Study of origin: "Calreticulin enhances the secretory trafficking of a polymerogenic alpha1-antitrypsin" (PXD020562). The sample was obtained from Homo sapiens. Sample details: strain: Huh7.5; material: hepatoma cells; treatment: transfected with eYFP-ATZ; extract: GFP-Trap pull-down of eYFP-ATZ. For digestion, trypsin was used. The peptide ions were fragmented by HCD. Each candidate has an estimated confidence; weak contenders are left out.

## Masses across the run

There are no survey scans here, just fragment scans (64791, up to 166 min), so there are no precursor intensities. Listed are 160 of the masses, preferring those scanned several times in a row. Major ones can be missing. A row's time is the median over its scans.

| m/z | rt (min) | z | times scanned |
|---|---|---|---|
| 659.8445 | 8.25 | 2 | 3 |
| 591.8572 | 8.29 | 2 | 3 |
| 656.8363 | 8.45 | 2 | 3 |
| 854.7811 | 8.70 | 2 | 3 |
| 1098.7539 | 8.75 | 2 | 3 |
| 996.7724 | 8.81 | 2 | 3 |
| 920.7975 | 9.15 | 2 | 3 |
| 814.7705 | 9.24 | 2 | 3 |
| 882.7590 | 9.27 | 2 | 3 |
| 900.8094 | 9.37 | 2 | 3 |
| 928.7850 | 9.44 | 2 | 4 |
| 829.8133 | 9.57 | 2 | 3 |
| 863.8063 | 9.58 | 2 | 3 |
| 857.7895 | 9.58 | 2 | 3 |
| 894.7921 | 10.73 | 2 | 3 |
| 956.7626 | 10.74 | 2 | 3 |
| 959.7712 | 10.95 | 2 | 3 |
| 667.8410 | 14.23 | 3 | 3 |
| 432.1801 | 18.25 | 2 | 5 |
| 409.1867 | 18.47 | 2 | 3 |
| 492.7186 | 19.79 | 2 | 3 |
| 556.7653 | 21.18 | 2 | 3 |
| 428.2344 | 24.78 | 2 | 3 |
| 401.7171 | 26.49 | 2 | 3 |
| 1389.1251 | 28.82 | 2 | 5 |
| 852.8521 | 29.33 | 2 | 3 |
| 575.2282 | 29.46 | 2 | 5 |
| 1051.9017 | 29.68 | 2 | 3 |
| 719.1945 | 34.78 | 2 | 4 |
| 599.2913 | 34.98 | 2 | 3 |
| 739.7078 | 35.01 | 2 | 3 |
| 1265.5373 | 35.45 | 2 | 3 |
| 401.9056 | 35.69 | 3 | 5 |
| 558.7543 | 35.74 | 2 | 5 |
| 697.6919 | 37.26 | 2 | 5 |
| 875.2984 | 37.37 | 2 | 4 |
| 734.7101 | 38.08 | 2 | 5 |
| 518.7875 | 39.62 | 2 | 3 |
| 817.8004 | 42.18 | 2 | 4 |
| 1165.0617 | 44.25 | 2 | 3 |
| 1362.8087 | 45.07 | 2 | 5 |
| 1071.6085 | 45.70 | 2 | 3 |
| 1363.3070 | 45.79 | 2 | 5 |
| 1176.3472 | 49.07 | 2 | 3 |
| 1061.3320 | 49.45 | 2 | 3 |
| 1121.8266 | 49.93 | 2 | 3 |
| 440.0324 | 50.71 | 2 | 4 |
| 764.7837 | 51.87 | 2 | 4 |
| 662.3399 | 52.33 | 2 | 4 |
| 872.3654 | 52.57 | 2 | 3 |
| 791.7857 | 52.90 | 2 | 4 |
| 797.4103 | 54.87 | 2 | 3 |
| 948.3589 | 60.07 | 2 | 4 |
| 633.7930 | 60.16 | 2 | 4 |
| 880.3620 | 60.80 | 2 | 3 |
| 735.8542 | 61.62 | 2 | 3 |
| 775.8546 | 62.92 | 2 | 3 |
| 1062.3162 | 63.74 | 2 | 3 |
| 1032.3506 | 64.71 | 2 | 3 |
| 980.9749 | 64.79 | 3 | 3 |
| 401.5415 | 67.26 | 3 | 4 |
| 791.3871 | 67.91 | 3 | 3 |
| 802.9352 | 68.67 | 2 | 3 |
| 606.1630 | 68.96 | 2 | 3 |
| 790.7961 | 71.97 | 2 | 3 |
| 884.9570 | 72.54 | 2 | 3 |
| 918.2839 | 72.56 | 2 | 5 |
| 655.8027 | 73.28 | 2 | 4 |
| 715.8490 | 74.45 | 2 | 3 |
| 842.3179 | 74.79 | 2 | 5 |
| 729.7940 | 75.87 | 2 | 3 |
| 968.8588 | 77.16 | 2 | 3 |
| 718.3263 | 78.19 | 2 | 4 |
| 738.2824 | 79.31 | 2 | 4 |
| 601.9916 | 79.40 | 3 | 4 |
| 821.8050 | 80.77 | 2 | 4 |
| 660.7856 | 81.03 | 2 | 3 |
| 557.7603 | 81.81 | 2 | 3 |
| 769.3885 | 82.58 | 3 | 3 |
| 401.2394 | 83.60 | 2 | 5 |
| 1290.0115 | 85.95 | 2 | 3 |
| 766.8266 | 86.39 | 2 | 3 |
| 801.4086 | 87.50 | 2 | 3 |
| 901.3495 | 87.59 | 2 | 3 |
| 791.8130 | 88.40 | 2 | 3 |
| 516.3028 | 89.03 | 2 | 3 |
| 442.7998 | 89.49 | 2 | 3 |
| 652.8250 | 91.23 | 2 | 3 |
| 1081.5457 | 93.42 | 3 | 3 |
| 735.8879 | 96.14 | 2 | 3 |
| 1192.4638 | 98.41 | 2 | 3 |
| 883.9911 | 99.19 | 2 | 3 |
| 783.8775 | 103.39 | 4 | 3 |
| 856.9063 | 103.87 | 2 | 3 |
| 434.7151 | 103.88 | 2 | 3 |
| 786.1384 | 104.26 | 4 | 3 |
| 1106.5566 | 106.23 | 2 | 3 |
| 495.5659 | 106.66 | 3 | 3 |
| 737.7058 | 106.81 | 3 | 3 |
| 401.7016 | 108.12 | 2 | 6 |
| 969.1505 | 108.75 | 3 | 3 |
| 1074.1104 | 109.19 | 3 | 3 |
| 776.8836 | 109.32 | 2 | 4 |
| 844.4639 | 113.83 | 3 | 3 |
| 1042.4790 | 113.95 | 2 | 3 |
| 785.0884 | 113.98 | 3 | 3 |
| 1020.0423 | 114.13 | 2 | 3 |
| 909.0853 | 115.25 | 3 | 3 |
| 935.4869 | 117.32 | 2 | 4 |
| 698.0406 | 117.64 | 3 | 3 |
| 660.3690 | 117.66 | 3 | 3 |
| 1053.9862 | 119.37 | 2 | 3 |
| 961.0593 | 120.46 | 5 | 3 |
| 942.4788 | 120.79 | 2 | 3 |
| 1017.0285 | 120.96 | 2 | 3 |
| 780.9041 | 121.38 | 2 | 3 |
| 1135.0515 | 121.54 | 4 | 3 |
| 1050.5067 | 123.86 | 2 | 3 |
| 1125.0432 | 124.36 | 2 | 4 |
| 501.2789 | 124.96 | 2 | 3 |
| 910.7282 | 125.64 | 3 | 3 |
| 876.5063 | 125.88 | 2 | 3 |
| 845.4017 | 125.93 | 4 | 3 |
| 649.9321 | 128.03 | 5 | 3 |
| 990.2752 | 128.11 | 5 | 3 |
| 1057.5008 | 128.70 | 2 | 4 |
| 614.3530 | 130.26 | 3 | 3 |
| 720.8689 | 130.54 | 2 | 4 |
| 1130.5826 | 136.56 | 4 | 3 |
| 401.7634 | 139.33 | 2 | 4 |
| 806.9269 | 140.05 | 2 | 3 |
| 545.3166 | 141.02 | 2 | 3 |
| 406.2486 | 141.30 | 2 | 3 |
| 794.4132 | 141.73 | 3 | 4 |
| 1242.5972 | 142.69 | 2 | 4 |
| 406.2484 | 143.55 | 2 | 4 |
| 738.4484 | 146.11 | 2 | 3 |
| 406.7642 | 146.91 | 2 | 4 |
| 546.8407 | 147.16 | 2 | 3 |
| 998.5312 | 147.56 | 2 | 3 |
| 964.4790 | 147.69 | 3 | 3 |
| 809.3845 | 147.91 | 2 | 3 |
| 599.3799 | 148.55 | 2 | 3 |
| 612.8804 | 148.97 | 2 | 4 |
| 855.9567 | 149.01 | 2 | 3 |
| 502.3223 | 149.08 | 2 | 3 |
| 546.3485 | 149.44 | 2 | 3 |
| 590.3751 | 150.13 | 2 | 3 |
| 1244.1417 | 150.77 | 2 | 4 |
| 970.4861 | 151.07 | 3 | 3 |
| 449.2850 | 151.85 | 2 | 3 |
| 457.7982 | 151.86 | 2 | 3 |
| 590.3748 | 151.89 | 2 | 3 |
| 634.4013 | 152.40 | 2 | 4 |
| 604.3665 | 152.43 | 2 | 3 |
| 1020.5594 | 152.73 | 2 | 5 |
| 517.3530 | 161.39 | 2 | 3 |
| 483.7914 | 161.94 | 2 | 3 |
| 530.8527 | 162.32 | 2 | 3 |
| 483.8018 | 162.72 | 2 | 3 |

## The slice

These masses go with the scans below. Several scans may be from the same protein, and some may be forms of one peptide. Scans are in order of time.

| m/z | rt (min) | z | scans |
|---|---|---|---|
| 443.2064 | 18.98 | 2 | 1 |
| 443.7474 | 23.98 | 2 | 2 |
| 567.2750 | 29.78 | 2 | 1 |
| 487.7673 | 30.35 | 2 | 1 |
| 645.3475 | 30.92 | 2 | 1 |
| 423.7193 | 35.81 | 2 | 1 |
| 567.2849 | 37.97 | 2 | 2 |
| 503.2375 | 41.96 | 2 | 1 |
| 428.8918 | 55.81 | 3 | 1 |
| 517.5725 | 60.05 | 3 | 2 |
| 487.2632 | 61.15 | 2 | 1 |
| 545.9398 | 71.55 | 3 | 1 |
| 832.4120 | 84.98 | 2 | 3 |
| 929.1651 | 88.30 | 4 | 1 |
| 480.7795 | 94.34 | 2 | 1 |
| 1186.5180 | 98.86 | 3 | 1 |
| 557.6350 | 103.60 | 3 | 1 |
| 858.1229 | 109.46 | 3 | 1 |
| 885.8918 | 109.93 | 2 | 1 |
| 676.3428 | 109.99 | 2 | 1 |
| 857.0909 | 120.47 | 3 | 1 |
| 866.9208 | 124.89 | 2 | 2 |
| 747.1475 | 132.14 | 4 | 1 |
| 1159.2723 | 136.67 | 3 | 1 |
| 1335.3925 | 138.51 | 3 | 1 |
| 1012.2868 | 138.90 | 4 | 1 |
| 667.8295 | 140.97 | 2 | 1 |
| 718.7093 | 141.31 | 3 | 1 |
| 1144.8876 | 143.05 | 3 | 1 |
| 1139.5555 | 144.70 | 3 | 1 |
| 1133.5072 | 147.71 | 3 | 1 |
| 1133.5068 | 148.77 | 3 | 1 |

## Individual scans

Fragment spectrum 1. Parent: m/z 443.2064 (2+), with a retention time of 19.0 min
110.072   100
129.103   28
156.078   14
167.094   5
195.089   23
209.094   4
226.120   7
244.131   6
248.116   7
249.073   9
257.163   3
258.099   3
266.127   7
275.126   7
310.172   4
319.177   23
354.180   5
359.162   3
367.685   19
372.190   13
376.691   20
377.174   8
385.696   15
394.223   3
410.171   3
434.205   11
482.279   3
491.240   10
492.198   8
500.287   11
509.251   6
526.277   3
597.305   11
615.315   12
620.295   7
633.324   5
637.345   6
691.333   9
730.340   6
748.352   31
Peptide call: HGAKDKDD [99%]
Fragment matches: imm(H) (110.07) | a2+ (167.09) | b2+ (195.09) | int(KD) (244.13) | b3-H2O+ (248.12) | y2+ (249.07) | int(GAK) (257.16) | b3+ (266.13) | b6-H2O++ (310.17) | b6++ (319.18) | y3-H2O+ (359.16) | b7-H2O++ (367.69) | int(GAKD) (372.19) | b7++ (376.69) | b4+ (394.22) | prec-H2O++ (434.21) | b5-H2O+ (491.24) | y4+ (492.20) | b5+ (509.25) | y5+ (620.30) | b6+ (637.35) | y6+ (691.33) | y7-H2O+ (730.34) | y7+ (748.35)

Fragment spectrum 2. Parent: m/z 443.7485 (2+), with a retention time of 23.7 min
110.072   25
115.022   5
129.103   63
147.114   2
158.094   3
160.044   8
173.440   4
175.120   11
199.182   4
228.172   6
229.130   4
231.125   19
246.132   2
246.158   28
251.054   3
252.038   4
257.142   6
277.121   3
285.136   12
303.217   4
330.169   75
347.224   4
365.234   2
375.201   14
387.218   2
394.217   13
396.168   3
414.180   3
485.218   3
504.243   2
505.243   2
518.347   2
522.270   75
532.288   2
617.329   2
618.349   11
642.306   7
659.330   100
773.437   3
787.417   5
Peptide call: VKHFEAR [99%]
Fragment matches: imm(H) (110.07) | y1-NH3+ (158.09) | y1+ (175.12) | b2+ (228.17) | y2-NH3+ (229.13) | y2+ (246.16) | int(HF-CO) (257.14) | int(FE) (277.12) | int(HF) (285.14) | y5++ (330.17) | b3-H2O+ (347.22) | b3+ (365.23) | y3+ (375.20) | y6++ (394.22) | int(HFE-H2O) (396.17) | int(HFE) (414.18) | int(HFEA) (485.22) | y4-NH3+ (505.24) | y4+ (522.27) | y5-NH3+ (642.31) | y5+ (659.33)

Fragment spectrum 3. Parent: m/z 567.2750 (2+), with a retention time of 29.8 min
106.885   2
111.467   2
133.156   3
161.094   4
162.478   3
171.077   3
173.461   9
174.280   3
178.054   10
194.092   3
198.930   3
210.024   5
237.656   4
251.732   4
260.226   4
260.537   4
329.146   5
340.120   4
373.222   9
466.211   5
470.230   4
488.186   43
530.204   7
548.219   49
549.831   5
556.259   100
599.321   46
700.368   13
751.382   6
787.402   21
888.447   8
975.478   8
Peptide call: ASSTSTPEPTR [99%]
Fragment matches: b4-H2O+ (329.15) | y3+ (373.22) | y5+ (599.32) | y6+ (700.37) | y7+ (787.40) | y8+ (888.45) | y9+ (975.48)

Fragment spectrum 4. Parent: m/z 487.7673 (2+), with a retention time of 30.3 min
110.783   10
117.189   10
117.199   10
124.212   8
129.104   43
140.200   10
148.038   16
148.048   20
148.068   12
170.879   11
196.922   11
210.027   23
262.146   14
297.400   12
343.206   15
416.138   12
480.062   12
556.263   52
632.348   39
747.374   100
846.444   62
Peptide call: KVDAETVGR [90%]
Fragment matches: y6+ (632.35) | y7+ (747.37) | y8+ (846.44)

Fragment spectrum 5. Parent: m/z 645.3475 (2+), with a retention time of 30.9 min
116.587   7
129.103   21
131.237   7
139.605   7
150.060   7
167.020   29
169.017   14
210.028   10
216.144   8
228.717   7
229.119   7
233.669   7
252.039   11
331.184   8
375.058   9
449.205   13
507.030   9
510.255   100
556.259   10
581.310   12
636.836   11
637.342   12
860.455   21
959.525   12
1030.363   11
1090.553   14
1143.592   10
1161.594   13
Peptide call: KAMVNKDDIQK [99%]
Fragment matches: y1-H2O+ (129.10) | b3+ (331.18) | y10++ (581.31) | prec-NH3++ (636.84) | prec-NH3++ isotope (637.34) | y7+ (860.46) | y8+ (959.53) | y9+ (1090.55) | b10+ (1143.59) | y10+ (1161.59)

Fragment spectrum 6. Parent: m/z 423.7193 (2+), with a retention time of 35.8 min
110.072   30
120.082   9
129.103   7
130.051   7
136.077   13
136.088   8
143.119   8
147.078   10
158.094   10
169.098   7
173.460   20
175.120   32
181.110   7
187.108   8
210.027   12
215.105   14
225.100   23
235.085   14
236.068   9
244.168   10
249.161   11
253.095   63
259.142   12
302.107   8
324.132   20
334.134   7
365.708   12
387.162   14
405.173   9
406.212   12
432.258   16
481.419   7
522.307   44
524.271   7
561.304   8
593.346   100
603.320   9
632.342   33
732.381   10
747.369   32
Peptide call: VDAETVGR [95%]
Fragment matches: y1-NH3+ (158.09) | y1+ (175.12) | a2+ (187.11) | b2+ (215.11) | y4+ (432.26) | y5+ (561.30) | y6+ (632.34) | y7+ (747.37)

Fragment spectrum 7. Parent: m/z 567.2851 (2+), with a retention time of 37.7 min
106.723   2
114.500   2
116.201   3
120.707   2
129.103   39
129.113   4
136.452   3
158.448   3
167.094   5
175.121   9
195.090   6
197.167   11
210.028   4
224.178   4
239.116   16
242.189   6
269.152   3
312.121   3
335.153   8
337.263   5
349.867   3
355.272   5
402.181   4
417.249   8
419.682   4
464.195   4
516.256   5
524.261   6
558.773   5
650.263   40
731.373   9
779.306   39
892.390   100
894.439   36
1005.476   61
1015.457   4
Peptide call: KLLEGEEC(+57.02)R [99%]
Fragment matches: imm(R) (129.11) | y1+ (175.12) | b2-H2O+ (224.18) | b2+ (242.19) | y2+ (335.15) | b3-H2O+ (337.26) | b3+ (355.27) | y3+ (464.20) | prec-NH3++ (558.77) | y5+ (650.26) | y6+ (779.31) | y7+ (892.39) | y8+ (1005.48)
Probably co-isolated: THYQADIER, 2+, precursor 566.77. Ions: b2+ (239.12) | b3+ (402.18) | y3+ (417.25) | y6+ (731.37) | y7+ (894.44)

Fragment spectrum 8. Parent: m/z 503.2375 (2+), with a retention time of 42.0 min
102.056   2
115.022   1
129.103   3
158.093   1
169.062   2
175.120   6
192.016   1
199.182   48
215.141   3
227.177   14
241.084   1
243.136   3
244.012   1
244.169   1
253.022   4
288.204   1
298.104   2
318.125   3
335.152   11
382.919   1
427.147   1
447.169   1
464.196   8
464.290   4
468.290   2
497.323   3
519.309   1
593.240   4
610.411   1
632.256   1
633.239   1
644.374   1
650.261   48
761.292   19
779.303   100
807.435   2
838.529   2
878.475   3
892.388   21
Compared with scan 7, this peptide measures about 128.10 Da lighter. Shared peaks include scan 7's y1+, y2+, y3+, y5+, y6+ and y7+. Moved by the same mass: that scan's b3+ to 227.18 (b2+ here).
Peptide call: LLEGEEC(+57.02)R [99%]
Fragment matches: imm(E) (102.06) | y1-NH3+ (158.09) | y1+ (175.12) | a2+ (199.18) | int(LE-CO) (215.14) | b2+ (227.18) | int(LE) (243.14) | y2-NH3+ (318.13) | y2+ (335.15) | y3-NH3+ (447.17) | y3+ (464.20) | y4+ (593.24) | y5-H2O+ (632.26) | y5-NH3+ (633.24) | y5+ (650.26) | y6-H2O+ (761.29) | y6+ (779.30) | y7+ (892.39)

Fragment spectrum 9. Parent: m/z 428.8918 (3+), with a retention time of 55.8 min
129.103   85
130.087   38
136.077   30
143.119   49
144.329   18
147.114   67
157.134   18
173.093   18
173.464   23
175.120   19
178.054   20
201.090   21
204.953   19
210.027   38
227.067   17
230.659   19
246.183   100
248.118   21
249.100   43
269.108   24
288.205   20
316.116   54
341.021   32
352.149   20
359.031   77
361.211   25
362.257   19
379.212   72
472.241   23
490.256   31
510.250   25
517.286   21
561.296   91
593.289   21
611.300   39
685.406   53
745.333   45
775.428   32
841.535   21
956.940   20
Peptide call: LQHMTLAEDVK [99%]
Fragment matches: y1-H2O+ (129.10) | y1-NH3+ (130.09) | y1+ (147.11) | y2+ (246.18) | int(AED) (316.12) | y3+ (361.21) | b3+ (379.21) | y4-H2O+ (472.24) | y4+ (490.26) | b4+ (510.25) | y5+ (561.30) | b5-H2O+ (593.29) | b5+ (611.30) | y7+ (775.43)

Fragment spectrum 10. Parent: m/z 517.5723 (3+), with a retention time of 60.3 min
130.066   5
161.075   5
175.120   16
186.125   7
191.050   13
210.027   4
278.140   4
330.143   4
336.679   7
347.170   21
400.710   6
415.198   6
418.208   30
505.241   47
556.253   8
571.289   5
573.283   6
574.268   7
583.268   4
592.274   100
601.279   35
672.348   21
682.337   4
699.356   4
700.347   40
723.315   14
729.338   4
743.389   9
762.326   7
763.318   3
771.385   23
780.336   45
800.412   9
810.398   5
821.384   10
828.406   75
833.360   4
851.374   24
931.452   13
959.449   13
Peptide call: no confident match

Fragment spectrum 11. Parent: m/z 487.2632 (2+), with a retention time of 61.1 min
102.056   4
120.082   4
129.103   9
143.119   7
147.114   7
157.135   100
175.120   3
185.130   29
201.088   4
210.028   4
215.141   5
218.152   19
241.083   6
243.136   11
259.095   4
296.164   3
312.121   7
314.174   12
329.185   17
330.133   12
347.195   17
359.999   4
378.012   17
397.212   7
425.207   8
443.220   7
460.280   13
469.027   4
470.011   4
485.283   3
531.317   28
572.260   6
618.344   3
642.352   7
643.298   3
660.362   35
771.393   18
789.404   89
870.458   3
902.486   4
Peptide call: ALEEALEAK [99%]
Fragment matches: imm(E) (102.06) | y1-H2O+ (129.10) | y1+ (147.11) | a2+ (157.14) | b2+ (185.13) | int(EA) (201.09) | int(LE-CO) (215.14) | y2+ (218.15) | int(EE-H2O) (241.08) | int(LE) (243.14) | int(EE) (259.10) | b3-H2O+ (296.16) | int(EEA-H2O) (312.12) | b3+ (314.17) | y3-H2O+ (329.19) | int(EEA) (330.13) | y3+ (347.20) | b4-H2O+ (425.21) | b4+ (443.22) | y4+ (460.28) | y5+ (531.32) | y6-H2O+ (642.35) | y6+ (660.36) | y7-H2O+ (771.39) | y7+ (789.40) | y8+ (902.49)

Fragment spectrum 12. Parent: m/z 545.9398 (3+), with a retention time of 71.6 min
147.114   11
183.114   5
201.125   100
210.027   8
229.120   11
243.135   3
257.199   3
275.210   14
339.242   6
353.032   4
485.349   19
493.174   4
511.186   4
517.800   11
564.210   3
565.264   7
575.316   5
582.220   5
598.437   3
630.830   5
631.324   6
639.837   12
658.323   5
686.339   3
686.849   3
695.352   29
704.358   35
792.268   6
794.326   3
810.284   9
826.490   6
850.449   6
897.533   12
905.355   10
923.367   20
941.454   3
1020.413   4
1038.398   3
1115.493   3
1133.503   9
Peptide call: unassigned

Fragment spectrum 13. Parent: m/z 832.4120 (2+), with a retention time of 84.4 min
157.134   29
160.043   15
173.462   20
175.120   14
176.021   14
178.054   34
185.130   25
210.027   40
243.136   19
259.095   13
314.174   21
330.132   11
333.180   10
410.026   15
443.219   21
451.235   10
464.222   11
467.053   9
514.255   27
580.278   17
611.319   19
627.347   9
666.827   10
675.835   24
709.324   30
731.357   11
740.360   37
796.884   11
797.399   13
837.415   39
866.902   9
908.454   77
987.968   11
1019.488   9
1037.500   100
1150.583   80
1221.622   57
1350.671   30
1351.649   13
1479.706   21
Against scan 11, this peptide measures about 690.30 Da heavier. Shared peaks include scan 11's b2+, b3+ and b4+. Moved by the same mass: scan 11's y1+ to 837.42 (y6+ here), y2+ to 908.45 (y7+ here), y3+ to 1037.50 (y8+ here), y4+ to 1150.58 (y9+ here), y5+ to 1221.62 (y10+ here).
Peptide call: ALEEALEAKEEFER [99%]
Fragment matches: a2+ (157.13) | y1+ (175.12) | b2+ (185.13) | int(LE) (243.14) | int(EE) (259.10) | b3+ (314.17) | int(EEA) (330.13) | b4+ (443.22) | y3+ (451.24) | b5+ (514.26) | y4+ (580.28) | y10++ (611.32) | b6+ (627.35) | y11-H2O++ (666.83) | y11++ (675.84) | y5+ (709.32) | y12-H2O++ (731.36) | y12++ (740.36) | y6+ (837.42) | y7+ (908.45) | y8-H2O+ (1019.49) | y8+ (1037.50) | y9+ (1150.58) | y10+ (1221.62) | y11+ (1350.67) | y12+ (1479.71)

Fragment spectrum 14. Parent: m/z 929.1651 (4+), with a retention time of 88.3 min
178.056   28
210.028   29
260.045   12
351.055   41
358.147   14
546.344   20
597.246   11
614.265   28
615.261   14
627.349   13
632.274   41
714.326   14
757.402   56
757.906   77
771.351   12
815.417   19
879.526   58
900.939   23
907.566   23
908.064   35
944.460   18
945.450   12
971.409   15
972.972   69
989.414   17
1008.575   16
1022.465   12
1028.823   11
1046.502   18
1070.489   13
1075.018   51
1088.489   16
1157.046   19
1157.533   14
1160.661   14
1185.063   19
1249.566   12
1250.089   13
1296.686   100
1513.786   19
Peptide call: QGSGSSQPMEVQEGYGFGSGDDPYSSAEPHVSGVKR [90%]
Fragment matches: int(PME) (358.15) | y5+ (546.34) | b7-H2O+ (614.27) | y12++ (627.35) | b7+ (632.27) | int(PMEVQE) (714.33) | y14++ (757.40) | y14++ isotope (757.91) | y8+ (879.53) | y17++ (900.94) | y18++ (944.46) | b10-H2O+ (971.41) | y19++ (972.97) | b10+ (989.41) | y9+ (1008.58) | y20++ (1046.50) | y21++ (1075.02) | b11+ (1088.49) | y23++ (1185.06) | y14+ (1513.79)

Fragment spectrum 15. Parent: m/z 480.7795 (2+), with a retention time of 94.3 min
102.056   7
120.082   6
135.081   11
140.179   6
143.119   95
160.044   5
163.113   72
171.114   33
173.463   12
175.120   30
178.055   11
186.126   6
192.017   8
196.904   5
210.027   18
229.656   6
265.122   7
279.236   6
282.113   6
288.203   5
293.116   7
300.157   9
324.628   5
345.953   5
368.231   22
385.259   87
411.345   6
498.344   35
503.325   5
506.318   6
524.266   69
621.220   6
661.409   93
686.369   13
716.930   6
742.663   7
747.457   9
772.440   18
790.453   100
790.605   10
Peptide call: GLEYIPLR [99%]
Fragment matches: imm(E) (102.06) | a2+ (143.12) | b2+ (171.11) | y1+ (175.12) | int(EY-CO) (265.12) | y2+ (288.20) | int(EY) (293.12) | b3+ (300.16) | y3-NH3+ (368.23) | y3+ (385.26) | y4+ (498.34) | y5+ (661.41) | y6-H2O+ (772.44) | y6+ (790.45)

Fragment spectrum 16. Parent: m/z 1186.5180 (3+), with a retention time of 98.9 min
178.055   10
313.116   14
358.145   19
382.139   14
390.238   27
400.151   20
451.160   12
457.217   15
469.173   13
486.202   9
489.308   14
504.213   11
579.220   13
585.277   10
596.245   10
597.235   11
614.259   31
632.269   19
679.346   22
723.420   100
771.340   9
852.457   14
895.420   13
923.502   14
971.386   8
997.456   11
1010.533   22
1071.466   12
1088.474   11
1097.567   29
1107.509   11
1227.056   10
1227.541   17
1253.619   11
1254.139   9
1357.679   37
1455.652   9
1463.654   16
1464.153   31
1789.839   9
Relative to scan 14, the neutral mass is about 156.10 Da lighter. The peaks in common include that scan's b7+ and b11+. Moved by the same mass, divided by the ion's charge: scan 14's y5+ to 390.24 (y4+ here), y8+ to 723.42 (y7+ here), y9+ to 852.46 (y8+ here), y14+ to 1357.68 (y13+ here), y14++ to 679.35 (y13++ here).
Peptide call: QGSGSSQPMEVQEGYGFGSGDDPYSSAEPHVSGVK [90%]
Fragment matches: b4-NH3+ (313.12) | int(PME) (358.15) | y4+ (390.24) | b5-NH3+ (400.15) | int(PMEV) (457.22) | b6-H2O+ (486.20) | y5+ (489.31) | b6+ (504.21) | int(PMEVQ) (585.28) | b7-H2O+ (614.26) | b7+ (632.27) | y13++ (679.35) | y7+ (723.42) | y8+ (852.46) | y9+ (923.50) | b10-H2O+ (971.39) | y10+ (1010.53) | b11+ (1088.47) | y11+ (1097.57) | y13+ (1357.68) | y28++ (1463.65) | y28++ isotope (1464.15)

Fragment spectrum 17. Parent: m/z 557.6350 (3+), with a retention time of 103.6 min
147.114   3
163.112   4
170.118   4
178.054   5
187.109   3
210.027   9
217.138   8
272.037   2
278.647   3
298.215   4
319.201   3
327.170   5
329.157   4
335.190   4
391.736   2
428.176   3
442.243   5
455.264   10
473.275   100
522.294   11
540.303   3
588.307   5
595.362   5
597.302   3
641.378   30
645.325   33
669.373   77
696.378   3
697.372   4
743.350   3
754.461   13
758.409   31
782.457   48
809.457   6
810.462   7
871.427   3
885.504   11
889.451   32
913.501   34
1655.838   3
Peptide call: RGDINLLMLGDPGTAK [99%]
Fragment matches: y1+ (147.11) | b5++ (278.65) | y3+ (319.20) | int(PGTA) (327.17) | b3+ (329.16) | b6++ (335.19) | b7++ (391.74) | b4+ (442.24) | y5-H2O+ (455.26) | y5+ (473.28) | y6+ (588.31) | a6+ (641.38) | y7+ (645.33) | b6+ (669.37) | a7+ (754.46) | y8+ (758.41) | b7+ (782.46) | a8+ (885.50) | y9+ (889.45) | b8+ (913.50)

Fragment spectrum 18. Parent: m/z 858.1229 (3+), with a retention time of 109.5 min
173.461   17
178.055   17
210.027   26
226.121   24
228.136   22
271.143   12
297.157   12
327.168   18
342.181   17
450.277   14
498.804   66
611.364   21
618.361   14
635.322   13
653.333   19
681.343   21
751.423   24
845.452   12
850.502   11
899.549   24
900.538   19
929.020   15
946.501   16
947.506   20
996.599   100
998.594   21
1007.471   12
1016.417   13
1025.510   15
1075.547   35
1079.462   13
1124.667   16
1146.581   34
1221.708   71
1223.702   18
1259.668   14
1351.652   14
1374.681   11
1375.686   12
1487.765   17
Peptide call: GAAAAATGQPGTAPAGTPGAPPLAGMAIVK [90%]
Fragment matches: int(QP) (226.12) | b4+ (271.14) | int(APAG) (297.16) | int(PGTA) (327.17) | b5+ (342.18) | y9++ (450.28) | y10++ (498.80) | y13++ (611.36) | y6+ (618.36) | b9-H2O+ (681.34) | y9+ (899.55) | y21-NH3++ (929.02) | y10+ (996.60) | b13+ (1025.51) | y12+ (1124.67) | y13+ (1221.71) | b17+ (1351.65) | b19-H2O+ (1487.77)
Probably co-isolated: VQLDLAETDLSQGVAR, 2+, precursor 857.95. Ions: b2+ (228.14) | y8+ (845.45) | y9+ (946.50) | y10+ (1075.55) | y11+ (1146.58) | y12+ (1259.67)

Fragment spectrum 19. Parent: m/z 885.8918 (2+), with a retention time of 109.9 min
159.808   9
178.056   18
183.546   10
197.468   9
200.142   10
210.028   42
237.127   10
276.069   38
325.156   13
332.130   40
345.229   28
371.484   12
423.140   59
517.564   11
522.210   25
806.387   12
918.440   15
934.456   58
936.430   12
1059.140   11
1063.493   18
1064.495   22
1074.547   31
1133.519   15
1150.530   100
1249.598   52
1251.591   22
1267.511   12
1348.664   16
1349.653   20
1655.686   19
Peptide call: DC(+57.02)FVVSEGANTMDIGR [99%]
Fragment matches: b2+ (276.07) | y3+ (345.23) | b3+ (423.14) | b4+ (522.21) | y7+ (806.39) | y9+ (934.46) | y10+ (1063.49) | y10+ isotope (1064.50) | y11-NH3+ (1133.52) | y11+ (1150.53) | y12+ (1249.60) | y13+ (1348.66)

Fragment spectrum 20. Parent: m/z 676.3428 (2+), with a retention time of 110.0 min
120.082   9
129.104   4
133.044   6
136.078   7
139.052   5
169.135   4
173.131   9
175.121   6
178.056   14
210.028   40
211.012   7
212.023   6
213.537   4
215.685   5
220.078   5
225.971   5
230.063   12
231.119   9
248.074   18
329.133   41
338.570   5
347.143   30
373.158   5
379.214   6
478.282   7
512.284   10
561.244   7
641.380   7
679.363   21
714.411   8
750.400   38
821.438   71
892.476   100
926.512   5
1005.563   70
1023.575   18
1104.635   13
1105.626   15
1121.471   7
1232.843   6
Peptide call: C(+57.02)SVLAAANSVFGR [99%]
Fragment matches: imm(F) (120.08) | a1+ (133.04) | y1+ (175.12) | a2+ (220.08) | b2-H2O+ (230.06) | b2+ (248.07) | b3-H2O+ (329.13) | b3+ (347.14) | y3+ (379.21) | y4+ (478.28) | y6+ (679.36) | y7+ (750.40) | y8+ (821.44) | y9+ (892.48) | y10+ (1005.56) | y11+ (1104.64)

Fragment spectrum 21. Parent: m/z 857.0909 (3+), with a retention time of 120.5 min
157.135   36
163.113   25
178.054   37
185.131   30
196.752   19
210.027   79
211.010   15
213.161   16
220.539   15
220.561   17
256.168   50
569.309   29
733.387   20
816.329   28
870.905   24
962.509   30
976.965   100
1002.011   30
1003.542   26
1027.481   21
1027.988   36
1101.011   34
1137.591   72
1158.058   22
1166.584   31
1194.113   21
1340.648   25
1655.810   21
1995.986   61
Peptide call: AIALFTPDAC(+57.02)GLSDPAHVESLQEK [90%]
Fragment matches: a2+ (157.14) | b2+ (185.13) | b3+ (256.17) | y10++ (569.31) | y16++ (870.91) | y18++ (976.97) | y19++ (1027.48) | y19++ isotope (1027.99) | y20++ (1101.01) | y10+ (1137.59)

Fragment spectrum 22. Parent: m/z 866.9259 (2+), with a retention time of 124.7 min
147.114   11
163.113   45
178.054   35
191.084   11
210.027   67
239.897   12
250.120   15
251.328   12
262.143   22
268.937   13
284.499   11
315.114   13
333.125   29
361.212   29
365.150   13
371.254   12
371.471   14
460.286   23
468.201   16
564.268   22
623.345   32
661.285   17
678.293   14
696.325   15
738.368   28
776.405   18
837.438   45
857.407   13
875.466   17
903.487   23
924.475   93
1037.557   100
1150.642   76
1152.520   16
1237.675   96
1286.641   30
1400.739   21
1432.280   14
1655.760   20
Peptide call: MSNYSLLSVDYVVDK [99%]
Fragment matches: y1+ (147.11) | a2+ (191.08) | y2+ (262.14) | b3-H2O+ (315.11) | b3+ (333.13) | y3+ (361.21) | int(SNY) (365.15) | y4+ (460.29) | y5+ (623.35) | b6-H2O+ (678.29) | y6+ (738.37) | y7+ (837.44) | y8+ (924.48) | y9+ (1037.56) | y10+ (1150.64) | y11+ (1237.68) | y12+ (1400.74)

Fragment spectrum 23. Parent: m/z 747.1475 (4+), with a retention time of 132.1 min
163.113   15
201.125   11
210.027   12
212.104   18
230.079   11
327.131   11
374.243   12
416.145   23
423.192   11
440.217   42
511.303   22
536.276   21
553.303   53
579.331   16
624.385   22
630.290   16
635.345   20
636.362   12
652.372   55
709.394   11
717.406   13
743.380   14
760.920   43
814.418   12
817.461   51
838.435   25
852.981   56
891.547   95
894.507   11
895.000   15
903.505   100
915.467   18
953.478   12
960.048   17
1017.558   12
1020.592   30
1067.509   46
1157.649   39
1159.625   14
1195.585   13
Peptide call: NPDILVGENDLTALSYLHEPAVLHNLK [99%]
Fragment matches: int(LS) (201.13) | b2+ (212.10) | int(ND) (230.08) | b3+ (327.13) | y3+ (374.24) | int(GEND) (416.15) | b4-NH3+ (423.19) | b4+ (440.22) | y4+ (511.30) | b5-NH3+ (536.28) | b5+ (553.30) | y10++ (579.33) | y5+ (624.39) | b6-NH3+ (635.35) | b6+ (652.37) | b7+ (709.39) | y12++ (717.41) | y13++ (760.92) | y14++ (817.46) | b8+ (838.44) | y15++ (852.98) | y8+ (891.55) | y16-H2O++ (894.51) | y16-NH3++ (895.00) | y16++ (903.51) | y17++ (960.05) | y18++ (1017.56) | y9+ (1020.59) | b10+ (1067.51) | y10+ (1157.65)

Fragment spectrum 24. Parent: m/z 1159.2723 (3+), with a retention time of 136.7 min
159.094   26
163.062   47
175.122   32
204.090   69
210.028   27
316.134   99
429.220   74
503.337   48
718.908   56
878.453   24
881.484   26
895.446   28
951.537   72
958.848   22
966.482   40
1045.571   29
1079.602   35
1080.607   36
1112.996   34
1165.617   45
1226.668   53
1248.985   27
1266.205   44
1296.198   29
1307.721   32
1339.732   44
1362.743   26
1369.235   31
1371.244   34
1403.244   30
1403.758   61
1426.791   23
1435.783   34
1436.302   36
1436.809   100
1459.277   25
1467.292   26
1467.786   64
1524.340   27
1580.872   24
Peptide call: WELLQQM(+15.99)NVGTRPIN(+0.98)LEPIFQGYIDSLKR [65%]; alternatively WELLQQM(+15.99)N(+0.98)VGTRPINLEPIFQGYIDSLKR [20%]
Fragment matches under the best match: imm(W) (159.09) | y1+ (175.12) | b2+ (316.13) | b3+ (429.22) | y4+ (503.34) | y12++ (718.91) | y8+ (951.54) | y9+ (1079.60) | y18++ (1080.61) | y10+ (1226.67) | y22++ (1266.21) | y24++ (1403.76) | y25-CH4SO++ (1435.78) | y12+ (1436.81) | y25-NH3++ (1459.28) | y25++ (1467.79) | y26++ (1524.34) | y27++ (1580.87)

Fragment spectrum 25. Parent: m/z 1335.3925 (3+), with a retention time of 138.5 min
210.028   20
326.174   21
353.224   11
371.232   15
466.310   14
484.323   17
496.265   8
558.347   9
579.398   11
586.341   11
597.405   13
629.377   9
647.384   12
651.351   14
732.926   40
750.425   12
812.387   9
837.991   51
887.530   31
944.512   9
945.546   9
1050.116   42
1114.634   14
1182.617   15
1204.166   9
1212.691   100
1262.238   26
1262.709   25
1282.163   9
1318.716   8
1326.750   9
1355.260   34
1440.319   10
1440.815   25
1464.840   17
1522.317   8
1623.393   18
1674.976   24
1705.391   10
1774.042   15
Peptide call: LASVLLYSDYGIGEVPVEPLDVPLPSTIRPASPVAGSPK [90%]
Fragment matches: int(EVP) (326.17) | b4-H2O+ (353.22) | b4+ (371.23) | b5-H2O+ (466.31) | b5+ (484.32) | b6-H2O+ (579.40) | b6+ (597.41) | y15++ (732.93) | y17++ (837.99) | y18++ (887.53) | b9-H2O+ (944.51) | y21++ (1050.12) | y22++ (1114.63) | b11+ (1182.62) | y24-NH3++ (1204.17) | y24++ (1212.69) | y25++ (1262.24) | y26++ (1326.75) | y27++ (1355.26) | y29++ (1440.32) | y29++ isotope (1440.82) | y15+ (1464.84) | b31-NH3++ (1623.39) | y17+ (1674.98) | y18+ (1774.04)

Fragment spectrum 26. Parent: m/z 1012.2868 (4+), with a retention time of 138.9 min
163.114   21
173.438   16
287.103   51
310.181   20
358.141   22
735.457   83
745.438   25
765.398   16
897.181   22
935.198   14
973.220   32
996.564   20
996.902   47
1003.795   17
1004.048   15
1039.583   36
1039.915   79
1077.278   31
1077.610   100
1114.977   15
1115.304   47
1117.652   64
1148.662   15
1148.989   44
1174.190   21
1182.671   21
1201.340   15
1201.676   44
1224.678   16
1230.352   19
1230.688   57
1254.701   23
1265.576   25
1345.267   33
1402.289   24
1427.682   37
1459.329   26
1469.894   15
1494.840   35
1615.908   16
Peptide call: no reliable match

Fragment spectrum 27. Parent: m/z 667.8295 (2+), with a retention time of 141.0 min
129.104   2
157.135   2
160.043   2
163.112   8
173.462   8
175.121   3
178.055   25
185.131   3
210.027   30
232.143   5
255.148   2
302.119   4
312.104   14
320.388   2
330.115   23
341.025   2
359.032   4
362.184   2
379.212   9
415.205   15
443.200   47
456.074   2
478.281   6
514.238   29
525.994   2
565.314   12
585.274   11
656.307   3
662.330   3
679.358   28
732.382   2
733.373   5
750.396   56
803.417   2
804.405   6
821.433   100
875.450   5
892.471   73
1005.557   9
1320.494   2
Compared with scan 20, this peptide measures about 17.03 Da lighter. Recurring here: that scan's y1+, y3+, y4+, y6+, y7+, y8+, y9+ and y10+. Shifted by that mass: scan 20's b3+ to 330.12.
Peptide call: C(+39.99)SVLAAANSVFGR [70%]
Fragment matches: int(LA-CO) (157.14) | y1+ (175.12) | int(LA) (185.13) | y2+ (232.14) | a3+ (302.12) | b3-H2O+ (312.10) | b3+ (330.12) | y3-NH3+ (362.18) | y3+ (379.21) | a4+ (415.21) | b4+ (443.20) | y4+ (478.28) | b5+ (514.24) | y5+ (565.31) | b6+ (585.27) | b7+ (656.31) | y6-NH3+ (662.33) | y6+ (679.36) | y7-H2O+ (732.38) | y7-NH3+ (733.37) | y7+ (750.40) | y8-H2O+ (803.42) | y8-NH3+ (804.41) | y8+ (821.43) | y9-NH3+ (875.45) | y9+ (892.47) | y10+ (1005.56)

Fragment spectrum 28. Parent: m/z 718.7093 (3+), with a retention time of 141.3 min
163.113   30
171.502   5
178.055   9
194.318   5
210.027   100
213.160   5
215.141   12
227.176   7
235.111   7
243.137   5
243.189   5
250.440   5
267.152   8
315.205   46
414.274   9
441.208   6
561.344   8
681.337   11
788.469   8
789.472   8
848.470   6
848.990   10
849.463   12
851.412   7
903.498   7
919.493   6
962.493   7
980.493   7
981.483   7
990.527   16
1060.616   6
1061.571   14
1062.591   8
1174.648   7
Peptide call: FFSEAVIEGLASDGGLFVPAK [90%]
Fragment matches: a2+ (267.15) | y3+ (315.21) | y4+ (414.27) | y5+ (561.34) | b6+ (681.34) | y8+ (788.47) | y9+ (903.50) | y10+ (990.53) | y11+ (1061.57) | y12+ (1174.65)

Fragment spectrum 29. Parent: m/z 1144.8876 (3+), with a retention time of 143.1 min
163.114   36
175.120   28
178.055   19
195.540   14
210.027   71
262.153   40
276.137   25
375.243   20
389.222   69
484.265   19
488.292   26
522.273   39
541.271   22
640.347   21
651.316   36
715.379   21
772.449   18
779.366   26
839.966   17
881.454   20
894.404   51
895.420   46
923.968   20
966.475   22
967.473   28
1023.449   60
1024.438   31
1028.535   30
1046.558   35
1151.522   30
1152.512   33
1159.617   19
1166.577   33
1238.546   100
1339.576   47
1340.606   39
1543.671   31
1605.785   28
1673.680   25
Peptide call: LFQVSTLDAALSGTLSGVEGFTSQEDQEM(+15.99)LSR [90%]
Fragment matches: y1+ (175.12) | y2+ (262.15) | int(FQ) (276.14) | y3+ (375.24) | b3+ (389.22) | b4+ (488.29) | y4+ (522.27) | y5+ (651.32) | y6-CH4SO+ (715.38) | y6+ (779.37) | y7+ (894.40) | y8+ (1023.45) | b10-H2O+ (1028.54) | b10+ (1046.56) | y9+ (1151.52) | b11+ (1159.62) | y10+ (1238.55) | y11+ (1339.58) | y13+ (1543.67)

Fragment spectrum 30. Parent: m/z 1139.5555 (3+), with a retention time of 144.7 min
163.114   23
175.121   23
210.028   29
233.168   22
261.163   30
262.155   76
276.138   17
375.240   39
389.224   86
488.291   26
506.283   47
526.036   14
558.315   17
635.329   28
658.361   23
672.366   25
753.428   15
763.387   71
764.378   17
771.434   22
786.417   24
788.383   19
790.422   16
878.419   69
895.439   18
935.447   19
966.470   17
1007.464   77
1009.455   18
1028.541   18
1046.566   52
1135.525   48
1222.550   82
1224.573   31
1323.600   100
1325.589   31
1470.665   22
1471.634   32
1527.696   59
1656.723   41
Against scan 29, this peptide measures about 16.00 Da lighter. Recurring here: scan 29's b3+, b4+, b10+, y1+, y2+ and y3+. Shifted by that mass: scan 29's y4+ to 506.28, y5+ to 635.33, y6+ to 763.39, y7+ to 878.42, y8+ to 1007.46.
Peptide call: LFQVSTLDAALSGTLSGVEGFTSQEDQEMLSR [99%]
Fragment matches: y1+ (175.12) | a2+ (233.17) | b2+ (261.16) | y2+ (262.16) | int(FQ) (276.14) | y3+ (375.24) | b3+ (389.22) | b4+ (488.29) | y4+ (506.28) | y5+ (635.33) | b6-H2O+ (658.36) | y6+ (763.39) | y7+ (878.42) | y8+ (1007.46) | b10+ (1046.57) | y9+ (1135.53) | y10+ (1222.55) | y11+ (1323.60) | y12+ (1470.67) | y13+ (1527.70) | y14+ (1656.72)

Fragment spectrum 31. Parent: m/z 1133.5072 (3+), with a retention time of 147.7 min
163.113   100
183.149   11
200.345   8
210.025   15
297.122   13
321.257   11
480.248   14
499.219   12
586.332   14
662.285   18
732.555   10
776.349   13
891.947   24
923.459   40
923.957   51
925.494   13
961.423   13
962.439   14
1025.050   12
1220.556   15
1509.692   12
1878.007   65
Peptide call: NPTDAYLDAMM(+15.99)NEAPGPINFTM(+15.99)FLTMFGEK [20%]; alternatively NPTDAYLDAM(+15.99)MNEAPGPINFTM(+15.99)FLTMFGEK [15%]; alternatively NPTDAYLDAMM(+15.99)NEAPGPINFTMFLTM(+15.99)FGEK [15%]; alternatively NPTDAYLDAM(+15.99)MNEAPGPINFTMFLTM(+15.99)FGEK [10%]
Fragment matches under the best match: y4+ (480.25) | b5+ (499.22) | b6+ (662.29) | y16++ (923.46) | y16++ isotope (923.96) | b9+ (961.42)

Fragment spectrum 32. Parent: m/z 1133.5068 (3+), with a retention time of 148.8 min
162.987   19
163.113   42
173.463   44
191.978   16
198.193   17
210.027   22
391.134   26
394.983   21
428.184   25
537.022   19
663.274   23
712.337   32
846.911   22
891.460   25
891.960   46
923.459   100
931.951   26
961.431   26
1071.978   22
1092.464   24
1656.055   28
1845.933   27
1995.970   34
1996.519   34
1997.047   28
Peptide call: NPTDAYLDAMM(+15.99)NEAPGPINFTM(+15.99)FLTMFGEK [45%]; alternatively NPTDAYLDAM(+15.99)MNEAPGPINFTM(+15.99)FLTMFGEK [10%]
Fragment matches under the best match: b4+ (428.18) | y6+ (712.34) | y16-CH4SO++ (891.46) | y16-CH4SO++ isotope (891.96) | y16++ (923.46) | b9+ (961.43) | y19-NH3++ (1071.98) | b10+ (1092.46) | y16+ (1845.93)

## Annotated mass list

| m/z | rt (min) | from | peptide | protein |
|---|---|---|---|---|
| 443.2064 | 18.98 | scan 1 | HGAKDKDD | MYL12B (or a close relative) |
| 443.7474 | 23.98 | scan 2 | VKHFEAR | DHCR24 |
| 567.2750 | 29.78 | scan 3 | ASSTSTPEPTR | ENAH |
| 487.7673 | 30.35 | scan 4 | KVDAETVGR | UMPS |
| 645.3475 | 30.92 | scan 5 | KAMVNKDDIQK | MYH10 |
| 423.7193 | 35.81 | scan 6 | VDAETVGR | UMPS |
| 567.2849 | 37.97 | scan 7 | KLLEGEEC(+57.02)R | KRT2 (or a close relative), a contaminant |
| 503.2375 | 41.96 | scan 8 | LLEGEEC(+57.02)R | KRT2 (or a close relative), a contaminant |
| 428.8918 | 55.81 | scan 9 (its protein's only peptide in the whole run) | LQHMTLAEDVK | NANP (rests on one peptide) |
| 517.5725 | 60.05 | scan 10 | unknown | - |
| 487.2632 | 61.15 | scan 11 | ALEEALEAK | MYH10 (or a close relative) |
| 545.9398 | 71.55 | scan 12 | unknown | - |
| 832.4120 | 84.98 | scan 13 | ALEEALEAKEEFER | MYH10 |
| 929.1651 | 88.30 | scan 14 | QGSGSSQPMEVQEGYGFGSGDDPYSSAEPHVSGVKR | TRIM28 |
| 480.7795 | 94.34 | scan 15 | GLEYIPLR | DHCR24 |
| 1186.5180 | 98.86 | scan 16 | QGSGSSQPMEVQEGYGFGSGDDPYSSAEPHVSGVK | TRIM28 |
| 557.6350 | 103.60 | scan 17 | RGDINLLMLGDPGTAK | MCM5 |
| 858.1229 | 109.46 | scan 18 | GAAAAATGQPGTAPAGTPGAPPLAGMAIVK | TRIM28 |
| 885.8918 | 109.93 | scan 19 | DC(+57.02)FVVSEGANTMDIGR | HACL1 |
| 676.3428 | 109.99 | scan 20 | C(+57.02)SVLAAANSVFGR | MCM5 |
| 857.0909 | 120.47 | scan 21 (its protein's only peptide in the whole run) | AIALFTPDAC(+57.02)GLSDPAHVESLQEK | NR2F6 (rests on one peptide) |
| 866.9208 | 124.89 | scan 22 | MSNYSLLSVDYVVDK | SULT2A1 |
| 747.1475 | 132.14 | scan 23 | NPDILVGENDLTALSYLHEPAVLHNLK | MYO5B |
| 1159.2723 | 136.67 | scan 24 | WELLQQM(+15.99)NVGTRPIN(+0.98)LEPIFQGYIDSLKR (site uncertain) | KRT2 (or a close relative), a contaminant |
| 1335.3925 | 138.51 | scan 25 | LASVLLYSDYGIGEVPVEPLDVPLPSTIRPASPVAGSPK | COASY |
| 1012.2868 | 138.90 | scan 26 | unknown | - |
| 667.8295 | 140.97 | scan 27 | C(+39.99)SVLAAANSVFGR (uncertain) | MCM5, if the peptide is right |
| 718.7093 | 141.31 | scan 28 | FFSEAVIEGLASDGGLFVPAK | THNSL1 |
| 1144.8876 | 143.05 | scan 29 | LFQVSTLDAALSGTLSGVEGFTSQEDQEM(+15.99)LSR | MCM5 |
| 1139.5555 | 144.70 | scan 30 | LFQVSTLDAALSGTLSGVEGFTSQEDQEMLSR | MCM5 |
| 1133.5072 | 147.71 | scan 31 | NPTDAYLDAMM(+15.99)NEAPGPINFTM(+15.99)FLTMFGEK (only a guess) | MYL12B, if the peptide is right |
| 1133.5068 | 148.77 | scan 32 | NPTDAYLDAMM(+15.99)NEAPGPINFTM(+15.99)FLTMFGEK (only a guess) | MYL12B, if the peptide is right |

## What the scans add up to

- Scans 2 and 15: 2 peptides of Delta(24)-sterol reductase (DHCR24, Q15392). These scans cover residues 318-325 and 445-451 of its 516 residues.
- Scans 4 and 6: 2 peptides of Uridine 5'-monophosphate synthase (UMPS, P11172). These scans cover residues 188-196 of its 480 residues.
- Scans 5, 11 and 13: 3 peptides of Myosin-10 (MYH10, P35580). These scans cover residues 68-78 and 1491-1504 of its 1976 residues. 1 of the peptides could also come from a close relative.
- Scans 7, 8 and 24: 3 peptides of Keratin, type II cytoskeletal 2 epidermal (KRT2, P35908), a common contaminant. These scans cover residues 210-238 and 482-490 of its 639 residues. 2 of the peptides could also come from a close relative.
- Scans 14, 16 and 18: 3 peptides of Transcription intermediary factor 1-beta (TRIM28, Q13263). These scans cover residues 435-470 and 525-554 of its 835 residues.
- Scans 17, 20, 29 and 30: 3 peptides of DNA replication licensing factor MCM5 (MCM5, P33992). These scans cover residues 372-387, 482-494 and 643-674 of its 734 residues. Scan 27 may belong here too.